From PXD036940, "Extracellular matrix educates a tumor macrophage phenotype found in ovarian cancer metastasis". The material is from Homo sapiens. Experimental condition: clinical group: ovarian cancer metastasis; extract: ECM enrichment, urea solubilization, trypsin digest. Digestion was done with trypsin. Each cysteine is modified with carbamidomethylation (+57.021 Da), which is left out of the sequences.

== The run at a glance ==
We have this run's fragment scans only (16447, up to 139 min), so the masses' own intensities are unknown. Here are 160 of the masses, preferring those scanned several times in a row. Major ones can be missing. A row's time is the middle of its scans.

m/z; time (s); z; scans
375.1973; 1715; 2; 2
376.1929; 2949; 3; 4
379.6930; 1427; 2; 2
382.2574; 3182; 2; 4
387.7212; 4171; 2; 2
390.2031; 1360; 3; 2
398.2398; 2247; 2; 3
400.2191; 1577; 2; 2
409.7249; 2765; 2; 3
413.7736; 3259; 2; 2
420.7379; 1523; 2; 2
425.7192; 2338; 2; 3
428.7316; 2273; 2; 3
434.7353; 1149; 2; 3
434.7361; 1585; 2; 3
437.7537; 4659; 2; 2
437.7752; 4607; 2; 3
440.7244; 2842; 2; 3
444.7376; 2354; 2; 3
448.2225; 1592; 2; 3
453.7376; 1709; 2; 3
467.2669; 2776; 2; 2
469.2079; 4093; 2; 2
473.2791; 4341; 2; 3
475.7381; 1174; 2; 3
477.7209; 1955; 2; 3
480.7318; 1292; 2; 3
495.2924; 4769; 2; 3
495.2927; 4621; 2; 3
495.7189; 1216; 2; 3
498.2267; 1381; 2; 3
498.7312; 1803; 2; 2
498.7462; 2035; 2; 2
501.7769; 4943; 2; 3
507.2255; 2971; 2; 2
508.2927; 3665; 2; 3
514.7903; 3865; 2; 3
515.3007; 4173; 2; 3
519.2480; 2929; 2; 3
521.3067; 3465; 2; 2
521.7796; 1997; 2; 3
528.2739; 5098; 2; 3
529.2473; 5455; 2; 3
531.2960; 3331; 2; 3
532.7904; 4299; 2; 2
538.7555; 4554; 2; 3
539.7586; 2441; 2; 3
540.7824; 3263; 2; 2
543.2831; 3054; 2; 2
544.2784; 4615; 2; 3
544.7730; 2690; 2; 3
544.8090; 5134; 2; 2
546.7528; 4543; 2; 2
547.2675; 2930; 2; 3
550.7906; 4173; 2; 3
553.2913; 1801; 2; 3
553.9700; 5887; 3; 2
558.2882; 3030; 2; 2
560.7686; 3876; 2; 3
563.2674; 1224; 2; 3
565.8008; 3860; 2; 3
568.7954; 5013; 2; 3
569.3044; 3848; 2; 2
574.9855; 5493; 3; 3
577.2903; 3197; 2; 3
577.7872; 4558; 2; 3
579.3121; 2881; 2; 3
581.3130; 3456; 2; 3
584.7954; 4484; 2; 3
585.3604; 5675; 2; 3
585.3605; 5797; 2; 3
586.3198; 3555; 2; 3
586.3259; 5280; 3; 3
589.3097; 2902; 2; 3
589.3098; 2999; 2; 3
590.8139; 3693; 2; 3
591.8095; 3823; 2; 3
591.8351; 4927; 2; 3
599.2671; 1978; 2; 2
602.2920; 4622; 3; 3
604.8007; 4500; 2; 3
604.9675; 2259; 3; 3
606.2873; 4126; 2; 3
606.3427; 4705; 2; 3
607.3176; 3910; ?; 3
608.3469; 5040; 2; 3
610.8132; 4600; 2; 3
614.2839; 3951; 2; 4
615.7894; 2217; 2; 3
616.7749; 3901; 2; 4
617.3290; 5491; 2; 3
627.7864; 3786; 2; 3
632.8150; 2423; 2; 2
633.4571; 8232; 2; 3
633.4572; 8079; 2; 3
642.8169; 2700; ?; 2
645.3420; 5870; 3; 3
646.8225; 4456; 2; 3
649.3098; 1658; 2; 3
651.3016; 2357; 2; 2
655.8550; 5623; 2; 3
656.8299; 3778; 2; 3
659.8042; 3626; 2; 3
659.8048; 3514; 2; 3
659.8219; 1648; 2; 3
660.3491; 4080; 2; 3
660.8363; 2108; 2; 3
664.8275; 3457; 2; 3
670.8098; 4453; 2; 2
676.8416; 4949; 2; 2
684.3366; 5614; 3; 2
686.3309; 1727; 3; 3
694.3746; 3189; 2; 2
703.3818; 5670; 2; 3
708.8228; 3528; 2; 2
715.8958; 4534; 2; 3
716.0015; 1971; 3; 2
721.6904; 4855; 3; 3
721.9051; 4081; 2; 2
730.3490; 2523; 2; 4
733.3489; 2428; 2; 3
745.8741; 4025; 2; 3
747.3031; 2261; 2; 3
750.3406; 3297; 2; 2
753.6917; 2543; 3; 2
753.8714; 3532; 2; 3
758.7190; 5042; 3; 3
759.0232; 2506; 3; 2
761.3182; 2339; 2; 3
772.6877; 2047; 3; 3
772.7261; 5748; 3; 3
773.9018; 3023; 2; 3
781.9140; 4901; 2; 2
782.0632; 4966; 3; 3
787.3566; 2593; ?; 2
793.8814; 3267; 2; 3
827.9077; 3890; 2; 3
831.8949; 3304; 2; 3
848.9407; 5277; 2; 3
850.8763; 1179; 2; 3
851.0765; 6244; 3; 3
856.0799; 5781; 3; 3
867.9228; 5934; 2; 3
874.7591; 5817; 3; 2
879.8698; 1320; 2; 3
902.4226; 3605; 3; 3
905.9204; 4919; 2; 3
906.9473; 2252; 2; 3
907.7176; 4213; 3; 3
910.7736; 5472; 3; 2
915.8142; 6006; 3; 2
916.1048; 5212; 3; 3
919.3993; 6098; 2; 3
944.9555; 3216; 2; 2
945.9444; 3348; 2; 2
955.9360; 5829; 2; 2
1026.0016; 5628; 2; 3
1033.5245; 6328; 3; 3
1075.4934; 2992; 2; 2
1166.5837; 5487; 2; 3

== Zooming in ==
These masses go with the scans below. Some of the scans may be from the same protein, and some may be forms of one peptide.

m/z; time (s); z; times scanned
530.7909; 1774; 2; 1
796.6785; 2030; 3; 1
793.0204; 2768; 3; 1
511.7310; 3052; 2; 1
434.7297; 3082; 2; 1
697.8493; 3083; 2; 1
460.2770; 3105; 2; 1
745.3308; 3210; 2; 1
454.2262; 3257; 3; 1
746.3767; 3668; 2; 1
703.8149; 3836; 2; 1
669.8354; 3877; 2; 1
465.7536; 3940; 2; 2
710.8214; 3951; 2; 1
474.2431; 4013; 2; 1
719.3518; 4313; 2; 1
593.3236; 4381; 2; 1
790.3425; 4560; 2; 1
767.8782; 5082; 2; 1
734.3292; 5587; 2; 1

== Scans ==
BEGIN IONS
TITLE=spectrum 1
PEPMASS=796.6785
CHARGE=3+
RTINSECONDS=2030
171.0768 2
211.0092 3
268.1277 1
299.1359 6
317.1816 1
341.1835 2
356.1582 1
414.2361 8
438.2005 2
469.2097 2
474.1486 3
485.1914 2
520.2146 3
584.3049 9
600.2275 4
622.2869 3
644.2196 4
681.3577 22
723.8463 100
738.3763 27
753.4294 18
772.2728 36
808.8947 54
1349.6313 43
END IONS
Annotated peaks: 317.18 y3 +P(+15.99)GK, 414.24 y4 +P, 584.30 y6 +P(+15.99)G, 681.36 y7 +P, 341.18 y7 2+, 738.38 y8 +G, 1349.63 y15, 723.85 y16 2+ +P, 808.89 y18 2+ +P(+15.99)G, 474.15 b5, 644.22 b7 +P(+15.99)G, 772.27 b8 +Q, 171.08 int P(+15.99)G, 268.13 int P(+15.99)GP, 299.14 int P(+15.99)GQ, 356.16 int GQP(+15.99)G, 438.20 int P(+15.99)GPP(+15.99)G
Suggested sequence: GEDGDP(+15.99)GQP(+15.99)GPP(+15.99)GPSGEAGPP(+15.99)GPP(+15.99)GK, speculative
Source protein: Collagen alpha-1(XI) chain (COL11A1, P12107), if the peptide is right

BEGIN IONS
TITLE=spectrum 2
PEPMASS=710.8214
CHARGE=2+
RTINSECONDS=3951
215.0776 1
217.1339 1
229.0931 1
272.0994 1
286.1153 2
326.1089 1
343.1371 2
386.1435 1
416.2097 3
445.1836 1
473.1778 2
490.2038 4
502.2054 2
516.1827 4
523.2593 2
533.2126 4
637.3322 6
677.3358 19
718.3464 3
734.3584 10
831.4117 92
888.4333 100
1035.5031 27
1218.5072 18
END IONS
Annotated peaks: 523.26 y4, 677.34 y6 +PG, 734.36 y7 +G, 831.41 y8 +P, 416.21 y8 2+, 888.43 y9 +G, 1035.50 y10 +F, 215.08 b3 +(+43.01)-GGG, 272.10 b4 +G, 386.14 b5 +N, 533.21 b6 +F, 516.18 b6-NH3, 229.09 int GGN, 286.12 int GGGN
Suggested sequence: (+43.01)-GGGGNFGPGPGSNFR, fair
Source protein: Heterogeneous nuclear ribonucleoproteins A2/B1 (HNRNPA2B1, P22626), if the peptide is right

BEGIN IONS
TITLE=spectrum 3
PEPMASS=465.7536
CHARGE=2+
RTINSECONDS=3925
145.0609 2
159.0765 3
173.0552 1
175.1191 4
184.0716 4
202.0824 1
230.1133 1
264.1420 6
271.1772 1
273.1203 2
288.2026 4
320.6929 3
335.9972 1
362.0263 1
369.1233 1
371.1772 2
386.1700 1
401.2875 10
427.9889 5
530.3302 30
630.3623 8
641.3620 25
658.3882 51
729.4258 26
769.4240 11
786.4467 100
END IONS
Annotated peaks: 175.12 y1 +R, 288.20 y2 +L, 401.29 y3 +L, 530.33 y4 +E, 658.39 y5 +Q, 729.43 y6 +A, 786.45 y7 +G, 145.06 b1 +(+43.01)-T, 202.08 b2 +G, 273.12 b3 +A, 271.18 y2-NH3, 641.36 y5-NH3, 320.69 y5-H2O 2+, 769.42 y7-NH3, 184.07 b2-H2O, 386.17 int GAQE
Suggested sequence: (+43.01)-TGAQELLR, fair
Source protein: Gelsolin (GSN, P06396), if the peptide is right

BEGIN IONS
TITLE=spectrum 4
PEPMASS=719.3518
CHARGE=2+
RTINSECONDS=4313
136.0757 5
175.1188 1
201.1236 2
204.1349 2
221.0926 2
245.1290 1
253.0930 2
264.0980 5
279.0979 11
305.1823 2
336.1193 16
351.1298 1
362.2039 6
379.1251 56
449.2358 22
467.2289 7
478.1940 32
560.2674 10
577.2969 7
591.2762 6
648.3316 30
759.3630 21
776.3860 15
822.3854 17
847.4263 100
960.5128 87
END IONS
Annotated peaks: 204.13 y2 +GK, 305.18 y3 +T, 362.20 y4 +G, 449.24 y5 +S, 577.30 y6 +Q, 648.33 y7 +A, 776.39 y8 +Q, 847.43 y9 +A, 960.51 y10 +I, 264.10 b2 +(+43.01)-GY, 379.13 b3 +D, 478.19 b4 +V, 591.28 b5 +I, 560.27 y6-NH3, 759.36 y8-NH3, 351.13 a3, 279.10 int YD, 136.08 imm Y
Suggested sequence: (+43.01)-GYDVIAQAQSGTGK, good
Source protein: Eukaryotic initiation factor 4A-I (EIF4A1, P60842) (or a close relative)

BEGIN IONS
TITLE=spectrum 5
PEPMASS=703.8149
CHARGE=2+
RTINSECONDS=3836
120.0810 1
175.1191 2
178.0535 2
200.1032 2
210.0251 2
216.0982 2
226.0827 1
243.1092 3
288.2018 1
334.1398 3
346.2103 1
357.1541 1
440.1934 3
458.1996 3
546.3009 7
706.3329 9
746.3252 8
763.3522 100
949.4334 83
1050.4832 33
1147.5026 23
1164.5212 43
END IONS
Annotated peaks: 175.12 y1 +R, 288.20 y2 +L, 546.30 y5 +GNS, 706.33 y6 +C, 763.35 y7 +G, 949.43 y8 +W, 1050.48 y9 +T, 1164.52 y10 +N, 243.11 b2 +(+43.01)-AQ, 357.15 b3 +N, 458.20 b4 +T, 746.33 y7-NH3, 1147.50 y10-NH3, 226.08 b2-NH3, 440.19 b4-H2O, 216.10 int NT
Suggested sequence: (+43.01)-AQNTWGCGNSLR, fair
Source protein: Prelamin-A/C (LMNA, P02545), if the peptide is right

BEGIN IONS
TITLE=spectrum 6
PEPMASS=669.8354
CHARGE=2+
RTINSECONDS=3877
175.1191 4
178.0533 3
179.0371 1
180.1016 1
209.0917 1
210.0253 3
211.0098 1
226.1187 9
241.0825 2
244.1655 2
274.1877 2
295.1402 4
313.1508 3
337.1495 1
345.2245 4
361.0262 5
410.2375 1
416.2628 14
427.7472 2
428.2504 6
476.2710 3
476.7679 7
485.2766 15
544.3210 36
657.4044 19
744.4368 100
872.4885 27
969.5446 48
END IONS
Annotated peaks: 175.12 y1 +R, 274.19 y2 +V, 345.22 y3 +A, 416.26 y4 +A, 544.32 y5 +Q, 657.40 y6 +L, 744.44 y7 +S, 872.49 y8 +Q, 969.54 y9 +P, 485.28 y9 2+, 241.08 b2 +(-17.03)-QE, 427.75 y8-H2O 2+, 476.27 y9-H2O 2+, 476.77 y9-NH3 2+, 226.12 int PQ, 295.14 int PQS-H2O, 313.15 int PQS
Suggested sequence: (-17.03)-QEEPQSLQAAVR, firm
Source protein: Protein PML (PML, P29590)

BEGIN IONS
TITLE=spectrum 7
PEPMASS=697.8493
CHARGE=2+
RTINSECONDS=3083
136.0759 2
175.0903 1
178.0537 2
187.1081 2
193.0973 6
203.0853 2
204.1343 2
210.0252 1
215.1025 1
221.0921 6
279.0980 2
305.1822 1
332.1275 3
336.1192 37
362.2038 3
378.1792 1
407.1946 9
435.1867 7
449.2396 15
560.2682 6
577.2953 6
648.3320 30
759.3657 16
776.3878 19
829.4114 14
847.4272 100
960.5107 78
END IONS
Relative to scan 4, the neutral mass is about 43.01 Da lighter. Shared peaks include scan 4's y3, y4, y5, y6, y7, y8, y9 and y10. Moved by the same mass: scan 4's b2 to 221.09, b3 to 336.12, b4 to 435.19.
Annotated peaks: 204.13 y2 +GK, 305.18 y3 +T, 362.20 y4 +G, 449.24 y5 +S, 577.30 y6 +Q, 648.33 y7 +A, 776.39 y8 +Q, 847.43 y9 +A, 960.51 y10 +I, 221.09 b2 +GY, 336.12 b3 +D, 435.19 b4 +V, 187.11 y2-NH3, 560.27 y6-NH3, 759.37 y8-NH3, 829.41 y9-H2O, 193.10 a2, 407.19 a4, 215.10 int DV, 279.10 int YD, 136.08 imm Y
Suggested sequence: GYDVIAQAQSGTGK, firm
Source protein: Eukaryotic initiation factor 4A-I (EIF4A1, P60842) (or a close relative)

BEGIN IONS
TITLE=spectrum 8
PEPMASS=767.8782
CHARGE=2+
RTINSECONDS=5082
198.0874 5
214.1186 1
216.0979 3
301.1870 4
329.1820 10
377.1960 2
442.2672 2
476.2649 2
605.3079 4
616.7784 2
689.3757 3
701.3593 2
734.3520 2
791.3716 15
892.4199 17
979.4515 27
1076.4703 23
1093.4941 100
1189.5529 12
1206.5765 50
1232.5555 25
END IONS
Annotated peaks: 377.20 y3 +AMR, 476.26 y4 +V, 605.31 y5 +E, 734.35 y6 +E, 791.37 y7 +G, 892.42 y8 +T, 979.45 y9 +S, 1093.49 y10 +N, 1206.58 y11 +I, 216.10 b2 +(+43.01)-TA, 329.18 b3 +L, 442.27 b4 +I, 1076.47 y10-NH3, 1189.55 y11-NH3, 198.09 b2-H2O, 301.19 a3
Suggested sequence: (+43.01)-TALINSTGEEVAMR, good
Source protein: Prelamin-A/C (LMNA, P02545)

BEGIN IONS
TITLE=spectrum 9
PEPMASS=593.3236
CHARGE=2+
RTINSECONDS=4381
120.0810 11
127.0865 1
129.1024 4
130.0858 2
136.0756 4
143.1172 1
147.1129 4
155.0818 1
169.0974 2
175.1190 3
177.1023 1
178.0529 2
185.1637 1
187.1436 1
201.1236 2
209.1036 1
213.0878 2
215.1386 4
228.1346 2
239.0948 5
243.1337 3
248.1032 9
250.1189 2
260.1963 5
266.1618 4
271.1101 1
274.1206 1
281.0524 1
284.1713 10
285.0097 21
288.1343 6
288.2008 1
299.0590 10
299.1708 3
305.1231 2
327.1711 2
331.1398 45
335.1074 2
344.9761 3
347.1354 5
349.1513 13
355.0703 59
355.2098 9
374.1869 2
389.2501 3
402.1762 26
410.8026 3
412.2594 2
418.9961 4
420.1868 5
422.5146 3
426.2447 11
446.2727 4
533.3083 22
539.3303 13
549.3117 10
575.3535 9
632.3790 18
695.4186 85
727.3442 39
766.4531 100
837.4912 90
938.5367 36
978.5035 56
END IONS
Annotated peaks: 147.11 y1 +K, 284.17 y2 +H, 355.21 y3 +A, 426.24 y4 +A, 539.33 y5 +L, 695.42 y7 +GV, 766.45 y8 +A, 837.49 y9 +A, 938.54 y10 +T, 248.10 b2 +(+43.01)-GF, 349.15 b3 +T, 420.19 b4 +A, 129.10 y1-H2O, 130.09 y1-NH3, 266.16 y2-H2O, 331.14 b3-H2O, 402.18 b4-H2O, 209.10 int AH, 228.13 int AGV, 299.17 int AAGV, 120.08 imm F
Suggested sequence: (+43.01)-GFTAAGVLAAHK, fair
Source protein: Pyrroline-5-carboxylate reductase 1, mitochondrial (PYCR1, P32322), if the peptide is right

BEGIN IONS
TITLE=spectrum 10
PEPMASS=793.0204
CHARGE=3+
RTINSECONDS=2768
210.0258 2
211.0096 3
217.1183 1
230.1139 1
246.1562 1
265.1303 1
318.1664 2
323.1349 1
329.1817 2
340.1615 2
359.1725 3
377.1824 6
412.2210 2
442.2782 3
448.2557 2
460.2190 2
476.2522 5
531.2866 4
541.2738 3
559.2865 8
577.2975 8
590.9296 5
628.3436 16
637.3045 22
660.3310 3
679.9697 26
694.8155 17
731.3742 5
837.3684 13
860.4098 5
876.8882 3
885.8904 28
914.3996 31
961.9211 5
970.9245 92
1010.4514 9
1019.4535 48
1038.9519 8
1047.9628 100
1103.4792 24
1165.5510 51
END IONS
Annotated peaks: 442.28 y4, 628.34 y6 +GE, 637.30 y12 2+, 694.82 y13 2+ +D, 837.37 y16 2+ +P(+15.99)GD, 885.89 y17 2+ +P, 914.40 y18 2+ +G, 970.92 y19 2+ +P(+15.99), 1019.45 y20 2+ +P, 1047.96 y21 2+ +G, 340.16 b4, 876.89 y17-H2O 2+, 961.92 y19-H2O 2+, 1010.45 y20-H2O 2+, 1038.95 y21-H2O 2+, 1103.48 y22-NH3 2+, 265.13 b3-H2O, 323.13 b4-NH3
Suggested sequence: GPQGPP(+15.99)GPP(+15.99)GDDGMRGEDGEIGPR, tentative
Source protein: Collagen alpha-1(XI) chain (COL11A1, P12107), if the peptide is right

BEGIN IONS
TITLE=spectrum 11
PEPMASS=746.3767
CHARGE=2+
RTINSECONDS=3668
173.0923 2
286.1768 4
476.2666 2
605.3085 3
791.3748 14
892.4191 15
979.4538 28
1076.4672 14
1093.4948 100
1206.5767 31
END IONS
Compared with scan 8, this peptide measures about 43.00 Da lighter. Shared peaks include that scan's y4, y5, y7, y8, y9, y10 and y11. Moved by the same mass: scan 8's b2 to 173.09, b3 to 286.18.
Annotated peaks: 476.27 y4, 605.31 y5 +E, 791.37 y7 +GE, 892.42 y8 +T, 979.45 y9 +S, 1093.49 y10 +N, 1206.58 y11 +I, 173.09 b2 +TA, 286.18 b3 +L, 1076.47 y10-NH3
Suggested sequence: TALINSTGEEVAMR, firm
Source protein: Prelamin-A/C (LMNA, P02545)

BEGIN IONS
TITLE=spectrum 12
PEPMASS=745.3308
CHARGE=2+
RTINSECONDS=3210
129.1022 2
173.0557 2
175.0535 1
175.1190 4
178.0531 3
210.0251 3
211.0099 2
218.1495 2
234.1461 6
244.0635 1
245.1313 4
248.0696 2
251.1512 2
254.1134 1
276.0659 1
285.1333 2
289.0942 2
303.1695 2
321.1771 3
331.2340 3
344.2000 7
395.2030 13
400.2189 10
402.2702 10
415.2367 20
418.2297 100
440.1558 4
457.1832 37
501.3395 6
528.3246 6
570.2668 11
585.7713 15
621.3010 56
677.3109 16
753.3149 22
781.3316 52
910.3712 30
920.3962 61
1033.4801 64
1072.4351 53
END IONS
Annotated peaks: 234.15 y2 +SK, 321.18 y3 +S, 418.23 y4 +P, 677.31 y7 +SGD, 920.40 y9 +NE, 1033.48 y10 +L, 585.77 y11 2+ +H, 173.06 b1 +(+43.01)-E, 457.18 b3 +FH, 570.27 b4 +L, 1072.44 b9, 129.10 y1-H2O, 303.17 y3-H2O, 400.22 y4-H2O, 251.15 int HL, 285.13 int FH
Suggested sequence: (+43.01)-EFHLNESGDPSSK, good
Source protein: Protein SET (SET, Q01105) (or a close relative)

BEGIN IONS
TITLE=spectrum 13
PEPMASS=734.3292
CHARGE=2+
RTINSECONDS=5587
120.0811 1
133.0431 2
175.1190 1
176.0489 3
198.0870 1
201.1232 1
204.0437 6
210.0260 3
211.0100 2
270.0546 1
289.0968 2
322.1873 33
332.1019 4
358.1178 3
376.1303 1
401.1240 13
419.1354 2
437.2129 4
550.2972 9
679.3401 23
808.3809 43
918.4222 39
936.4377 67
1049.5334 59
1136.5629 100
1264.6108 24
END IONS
Annotated peaks: 175.12 y1 +R, 322.19 y2 +F, 437.21 y3 +D, 550.30 y4 +L, 679.34 y5 +E, 808.38 y6 +E, 936.44 y7 +Q, 1049.53 y8 +L, 1136.56 y9 +S, 1264.61 y10 +Q, 204.04 b1 +(+43.01)-C, 332.10 b2 +Q, 419.14 b3 +S, 918.42 y7-H2O, 401.12 b3-H2O, 176.05 a1, 201.12 int SL, 120.08 imm F, 133.04 imm C(cam)
Suggested sequence: (+43.01)-CQSLQEELDFR, good
Source protein: Lamin-B2 (LMNB2, Q03252)

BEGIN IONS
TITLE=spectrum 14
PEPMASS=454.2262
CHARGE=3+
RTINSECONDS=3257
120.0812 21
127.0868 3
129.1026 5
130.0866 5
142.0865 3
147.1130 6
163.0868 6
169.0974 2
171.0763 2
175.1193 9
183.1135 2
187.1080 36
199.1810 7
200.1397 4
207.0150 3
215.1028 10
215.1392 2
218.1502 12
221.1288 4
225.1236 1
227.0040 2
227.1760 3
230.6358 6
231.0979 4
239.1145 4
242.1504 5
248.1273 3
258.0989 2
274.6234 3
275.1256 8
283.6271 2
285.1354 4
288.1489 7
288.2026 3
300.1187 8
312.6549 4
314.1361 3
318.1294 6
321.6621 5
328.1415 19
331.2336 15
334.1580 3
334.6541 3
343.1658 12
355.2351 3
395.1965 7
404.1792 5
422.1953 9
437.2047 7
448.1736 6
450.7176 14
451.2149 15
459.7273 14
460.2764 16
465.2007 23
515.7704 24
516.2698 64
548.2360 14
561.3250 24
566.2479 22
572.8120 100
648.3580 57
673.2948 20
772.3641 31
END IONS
Annotated peaks: 147.11 y1 +K, 218.15 y2 +A, 331.23 y3 +I, 460.28 y4 +E, 561.33 y5 +T, 648.36 y6 +S, 328.14 b2 +(+43.01)-FH, 465.20 b3 +H, 566.25 b4 +T, 283.63 b4 2+, 129.10 y1-H2O, 130.09 y1-NH3, 200.14 y2-H2O, 548.24 b4-H2O, 274.62 b4-H2O 2+, 163.09 a1, 437.20 a3, 300.12 int STE-H2O, 318.13 int STE, 120.08 imm F
Suggested sequence: (+43.01)-FHHTFSTEIAK, good
Source protein: Protein disulfide-isomerase A4 (PDIA4, P13667)

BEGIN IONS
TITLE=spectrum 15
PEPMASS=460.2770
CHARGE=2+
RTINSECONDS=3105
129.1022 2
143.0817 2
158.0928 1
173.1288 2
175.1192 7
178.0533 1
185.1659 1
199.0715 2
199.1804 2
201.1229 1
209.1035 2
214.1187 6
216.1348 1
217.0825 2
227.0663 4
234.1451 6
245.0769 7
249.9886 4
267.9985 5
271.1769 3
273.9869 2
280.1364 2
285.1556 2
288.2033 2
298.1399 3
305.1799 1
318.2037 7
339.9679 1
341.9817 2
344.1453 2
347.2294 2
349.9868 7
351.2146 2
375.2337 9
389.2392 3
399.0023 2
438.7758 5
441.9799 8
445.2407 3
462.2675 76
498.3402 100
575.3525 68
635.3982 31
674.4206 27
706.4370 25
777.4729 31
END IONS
Annotated peaks: 175.12 y1 +R, 288.20 y2 +L, 498.34 y4 +PI, 635.40 y5 +H, 318.20 y5 2+, 706.44 y6 +A, 777.47 y7 +A, 389.24 y7 2+, 143.08 b1 +(+43.01)-V, 214.12 b2 +A, 285.16 b3 +A, 158.09 y1-NH3, 271.18 y2-NH3, 209.10 int AH
Suggested sequence: (+43.01)-VAAHPILR, good
Source protein: Sorting nexin-6 (SNX6, Q9UNH7)

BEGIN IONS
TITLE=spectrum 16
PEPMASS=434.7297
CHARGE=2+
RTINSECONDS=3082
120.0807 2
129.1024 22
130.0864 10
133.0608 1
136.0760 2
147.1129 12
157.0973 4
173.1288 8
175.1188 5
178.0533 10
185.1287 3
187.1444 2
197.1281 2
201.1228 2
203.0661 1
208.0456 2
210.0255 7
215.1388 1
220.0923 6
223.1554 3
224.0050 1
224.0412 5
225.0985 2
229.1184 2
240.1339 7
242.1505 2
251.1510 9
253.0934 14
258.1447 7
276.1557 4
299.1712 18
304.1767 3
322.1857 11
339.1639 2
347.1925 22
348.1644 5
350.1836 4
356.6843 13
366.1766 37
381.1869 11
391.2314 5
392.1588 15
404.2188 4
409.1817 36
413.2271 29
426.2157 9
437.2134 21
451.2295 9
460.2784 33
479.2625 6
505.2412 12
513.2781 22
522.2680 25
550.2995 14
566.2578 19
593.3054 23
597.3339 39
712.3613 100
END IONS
Annotated peaks: 147.11 y1 +K, 276.16 y2 +E, 347.19 y3 +A, 460.28 y4 +L, 597.33 y5 +H, 299.17 y5 2+, 712.36 y6 +D, 356.68 y6 2+, 157.10 b1 +(+43.01)-L, 409.18 b3 +DH, 522.27 b4 +L, 593.31 b5 +A, 130.09 y1-NH3, 258.14 y2-H2O, 129.10 a1, 381.19 a3, 426.22 prec-NH3 2+, 185.13 int LA, 223.16 int HL-CO, 225.10 int DH-CO, 251.15 int HL, 253.09 int DH, 322.19 int HLA, 366.18 int DHL, 437.21 int DHLA, 451.23 int HLAE
Suggested sequence: (+43.01)-LDHLAEK, good
Source protein: Alpha-actinin-4 (ACTN4, O43707) (or a close relative)

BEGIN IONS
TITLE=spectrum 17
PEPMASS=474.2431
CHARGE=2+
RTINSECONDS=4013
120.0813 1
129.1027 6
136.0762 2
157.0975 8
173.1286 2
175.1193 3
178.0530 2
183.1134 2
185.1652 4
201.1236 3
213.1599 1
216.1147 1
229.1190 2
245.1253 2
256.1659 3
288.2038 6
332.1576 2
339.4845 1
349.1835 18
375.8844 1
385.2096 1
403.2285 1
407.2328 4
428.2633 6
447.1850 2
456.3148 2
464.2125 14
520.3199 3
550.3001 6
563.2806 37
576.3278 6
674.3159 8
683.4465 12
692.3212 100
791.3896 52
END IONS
Annotated peaks: 175.12 y1 +R, 349.18 y3 +SS, 464.21 y4 +D, 563.28 y5 +V, 692.32 y6 +E, 791.39 y7 +V, 157.10 b1 +(+43.01)-L, 256.17 b2 +V, 385.21 b3 +E, 245.13 y2-NH3, 332.16 y3-NH3, 447.19 y4-NH3, 674.32 y6-H2O, 129.10 a1, 201.12 int VE-CO, 229.12 int VE
Suggested sequence: (+43.01)-LVEVDSSR, good
Source protein: Lamin-B2 (LMNB2, Q03252)

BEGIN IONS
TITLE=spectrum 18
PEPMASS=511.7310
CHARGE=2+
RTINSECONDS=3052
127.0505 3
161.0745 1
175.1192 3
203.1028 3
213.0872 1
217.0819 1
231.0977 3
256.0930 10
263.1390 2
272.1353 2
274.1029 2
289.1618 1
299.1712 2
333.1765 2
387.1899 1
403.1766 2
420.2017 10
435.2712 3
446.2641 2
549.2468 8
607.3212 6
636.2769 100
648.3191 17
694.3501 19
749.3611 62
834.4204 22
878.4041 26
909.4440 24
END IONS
Annotated peaks: 175.12 y1 +R, 289.16 y2 +N, 420.20 y3 +M, 549.25 y4 +E, 636.28 y5 +S, 749.36 y6 +I, 878.40 y7 +E, 274.10 b2 +(+43.01)-TE, 387.19 b3 +I, 272.14 y2-NH3, 403.18 y3-NH3, 256.09 b2-H2O, 217.08 int SE
Suggested sequence: (+43.01)-TEISEMNR, good
Source protein: Keratin, type II cytoskeletal 8 (KRT8, P05787) (or a close relative)

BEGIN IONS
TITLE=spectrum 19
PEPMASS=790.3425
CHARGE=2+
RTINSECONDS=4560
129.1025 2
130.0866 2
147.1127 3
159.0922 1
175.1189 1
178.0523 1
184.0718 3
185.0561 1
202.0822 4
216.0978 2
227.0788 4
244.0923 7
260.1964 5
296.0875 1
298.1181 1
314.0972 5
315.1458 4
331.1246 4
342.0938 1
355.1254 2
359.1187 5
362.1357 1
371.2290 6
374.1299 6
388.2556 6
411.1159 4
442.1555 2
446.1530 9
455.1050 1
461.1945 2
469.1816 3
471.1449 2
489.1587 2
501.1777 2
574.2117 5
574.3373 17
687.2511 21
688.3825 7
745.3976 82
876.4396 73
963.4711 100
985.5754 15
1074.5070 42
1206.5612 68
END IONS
Annotated peaks: 147.11 y1 +K, 260.20 y2 +I, 388.26 y3 +Q, 574.34 y4 +W, 688.38 y5 +N, 745.40 y6 +G, 876.44 y7 +M, 963.47 y8 +S, 1206.56 y10 +DQ, 374.13 b3 +(+43.01)-SNE, 489.16 b4 +D, 129.10 y1-H2O, 130.09 y1-NH3, 371.23 y3-NH3, 1074.51 y9-NH3, 227.08 b2-H2O, 471.14 b4-H2O, 216.10 int QS, 244.09 int NE, 315.15 int WQ, 331.12 int DQS, 359.12 int NED, 159.09 imm W
Suggested sequence: (+43.01)-SNEDQSMGNWQIK, tentative
Source protein: Prelamin-A/C (LMNA, P02545), if the peptide is right

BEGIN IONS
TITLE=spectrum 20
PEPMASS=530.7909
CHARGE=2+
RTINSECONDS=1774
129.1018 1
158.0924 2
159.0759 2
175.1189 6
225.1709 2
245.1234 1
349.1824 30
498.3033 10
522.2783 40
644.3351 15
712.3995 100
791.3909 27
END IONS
Compared with scan 17, the neutral mass is about 113.10 Da heavier. Shared peaks include scan 17's y1, y3 and y7. Moved by the same mass: scan 17's b3 to 498.30 (b4 here).
Annotated peaks: 175.12 y1 +R, 349.18 y3 +SS, 791.39 y7, 498.30 b4, 712.40 b6 +VD, 158.09 y1-NH3, 245.12 y2-NH3, 522.28 prec-NH3 2+
Suggested sequence: RLVEVDSSR, good
Source protein: Lamin-B2 (LMNB2, Q03252)

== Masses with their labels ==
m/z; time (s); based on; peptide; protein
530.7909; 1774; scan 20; RLVEVDSSR; LMNB2
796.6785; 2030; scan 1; GEDGDP(+15.99)GQP(+15.99)GPP(+15.99)GPSGEAGPP(+15.99)GPP(+15.99)GK (only a guess); COL11A1, if the peptide is right
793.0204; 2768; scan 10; GPQGPP(+15.99)GPP(+15.99)GDDGMRGEDGEIGPR (only a guess); COL11A1, if the peptide is right
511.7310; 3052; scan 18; (+43.01)-TEISEMNR; KRT8 (or a close relative)
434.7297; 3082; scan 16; (+43.01)-LDHLAEK; ACTN4 (or a close relative)
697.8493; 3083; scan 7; GYDVIAQAQSGTGK; EIF4A1 (or a close relative)
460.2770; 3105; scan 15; (+43.01)-VAAHPILR; SNX6
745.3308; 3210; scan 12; (+43.01)-EFHLNESGDPSSK; SET (or a close relative)
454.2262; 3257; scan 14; (+43.01)-FHHTFSTEIAK; PDIA4
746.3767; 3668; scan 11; TALINSTGEEVAMR; LMNA
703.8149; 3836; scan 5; (+43.01)-AQNTWGCGNSLR (uncertain); LMNA, if the peptide is right
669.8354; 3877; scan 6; (-17.03)-QEEPQSLQAAVR; PML
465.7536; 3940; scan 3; (+43.01)-TGAQELLR (uncertain); GSN, if the peptide is right
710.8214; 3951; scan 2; (+43.01)-GGGGNFGPGPGSNFR (uncertain); HNRNPA2B1, if the peptide is right
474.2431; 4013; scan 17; (+43.01)-LVEVDSSR; LMNB2
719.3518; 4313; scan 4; (+43.01)-GYDVIAQAQSGTGK; EIF4A1 (or a close relative)
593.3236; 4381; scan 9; (+43.01)-GFTAAGVLAAHK (uncertain); PYCR1, if the peptide is right
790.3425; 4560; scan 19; (+43.01)-SNEDQSMGNWQIK (only a guess); LMNA, if the peptide is right
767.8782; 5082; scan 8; (+43.01)-TALINSTGEEVAMR; LMNA
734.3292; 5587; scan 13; (+43.01)-CQSLQEELDFR; LMNB2

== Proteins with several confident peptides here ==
- Scans 13, 17 and 20: 3 peptides of Lamin-B2 (LMNB2, Q03252). These scans cover residues 212-222 and 240-248 of its 620 residues.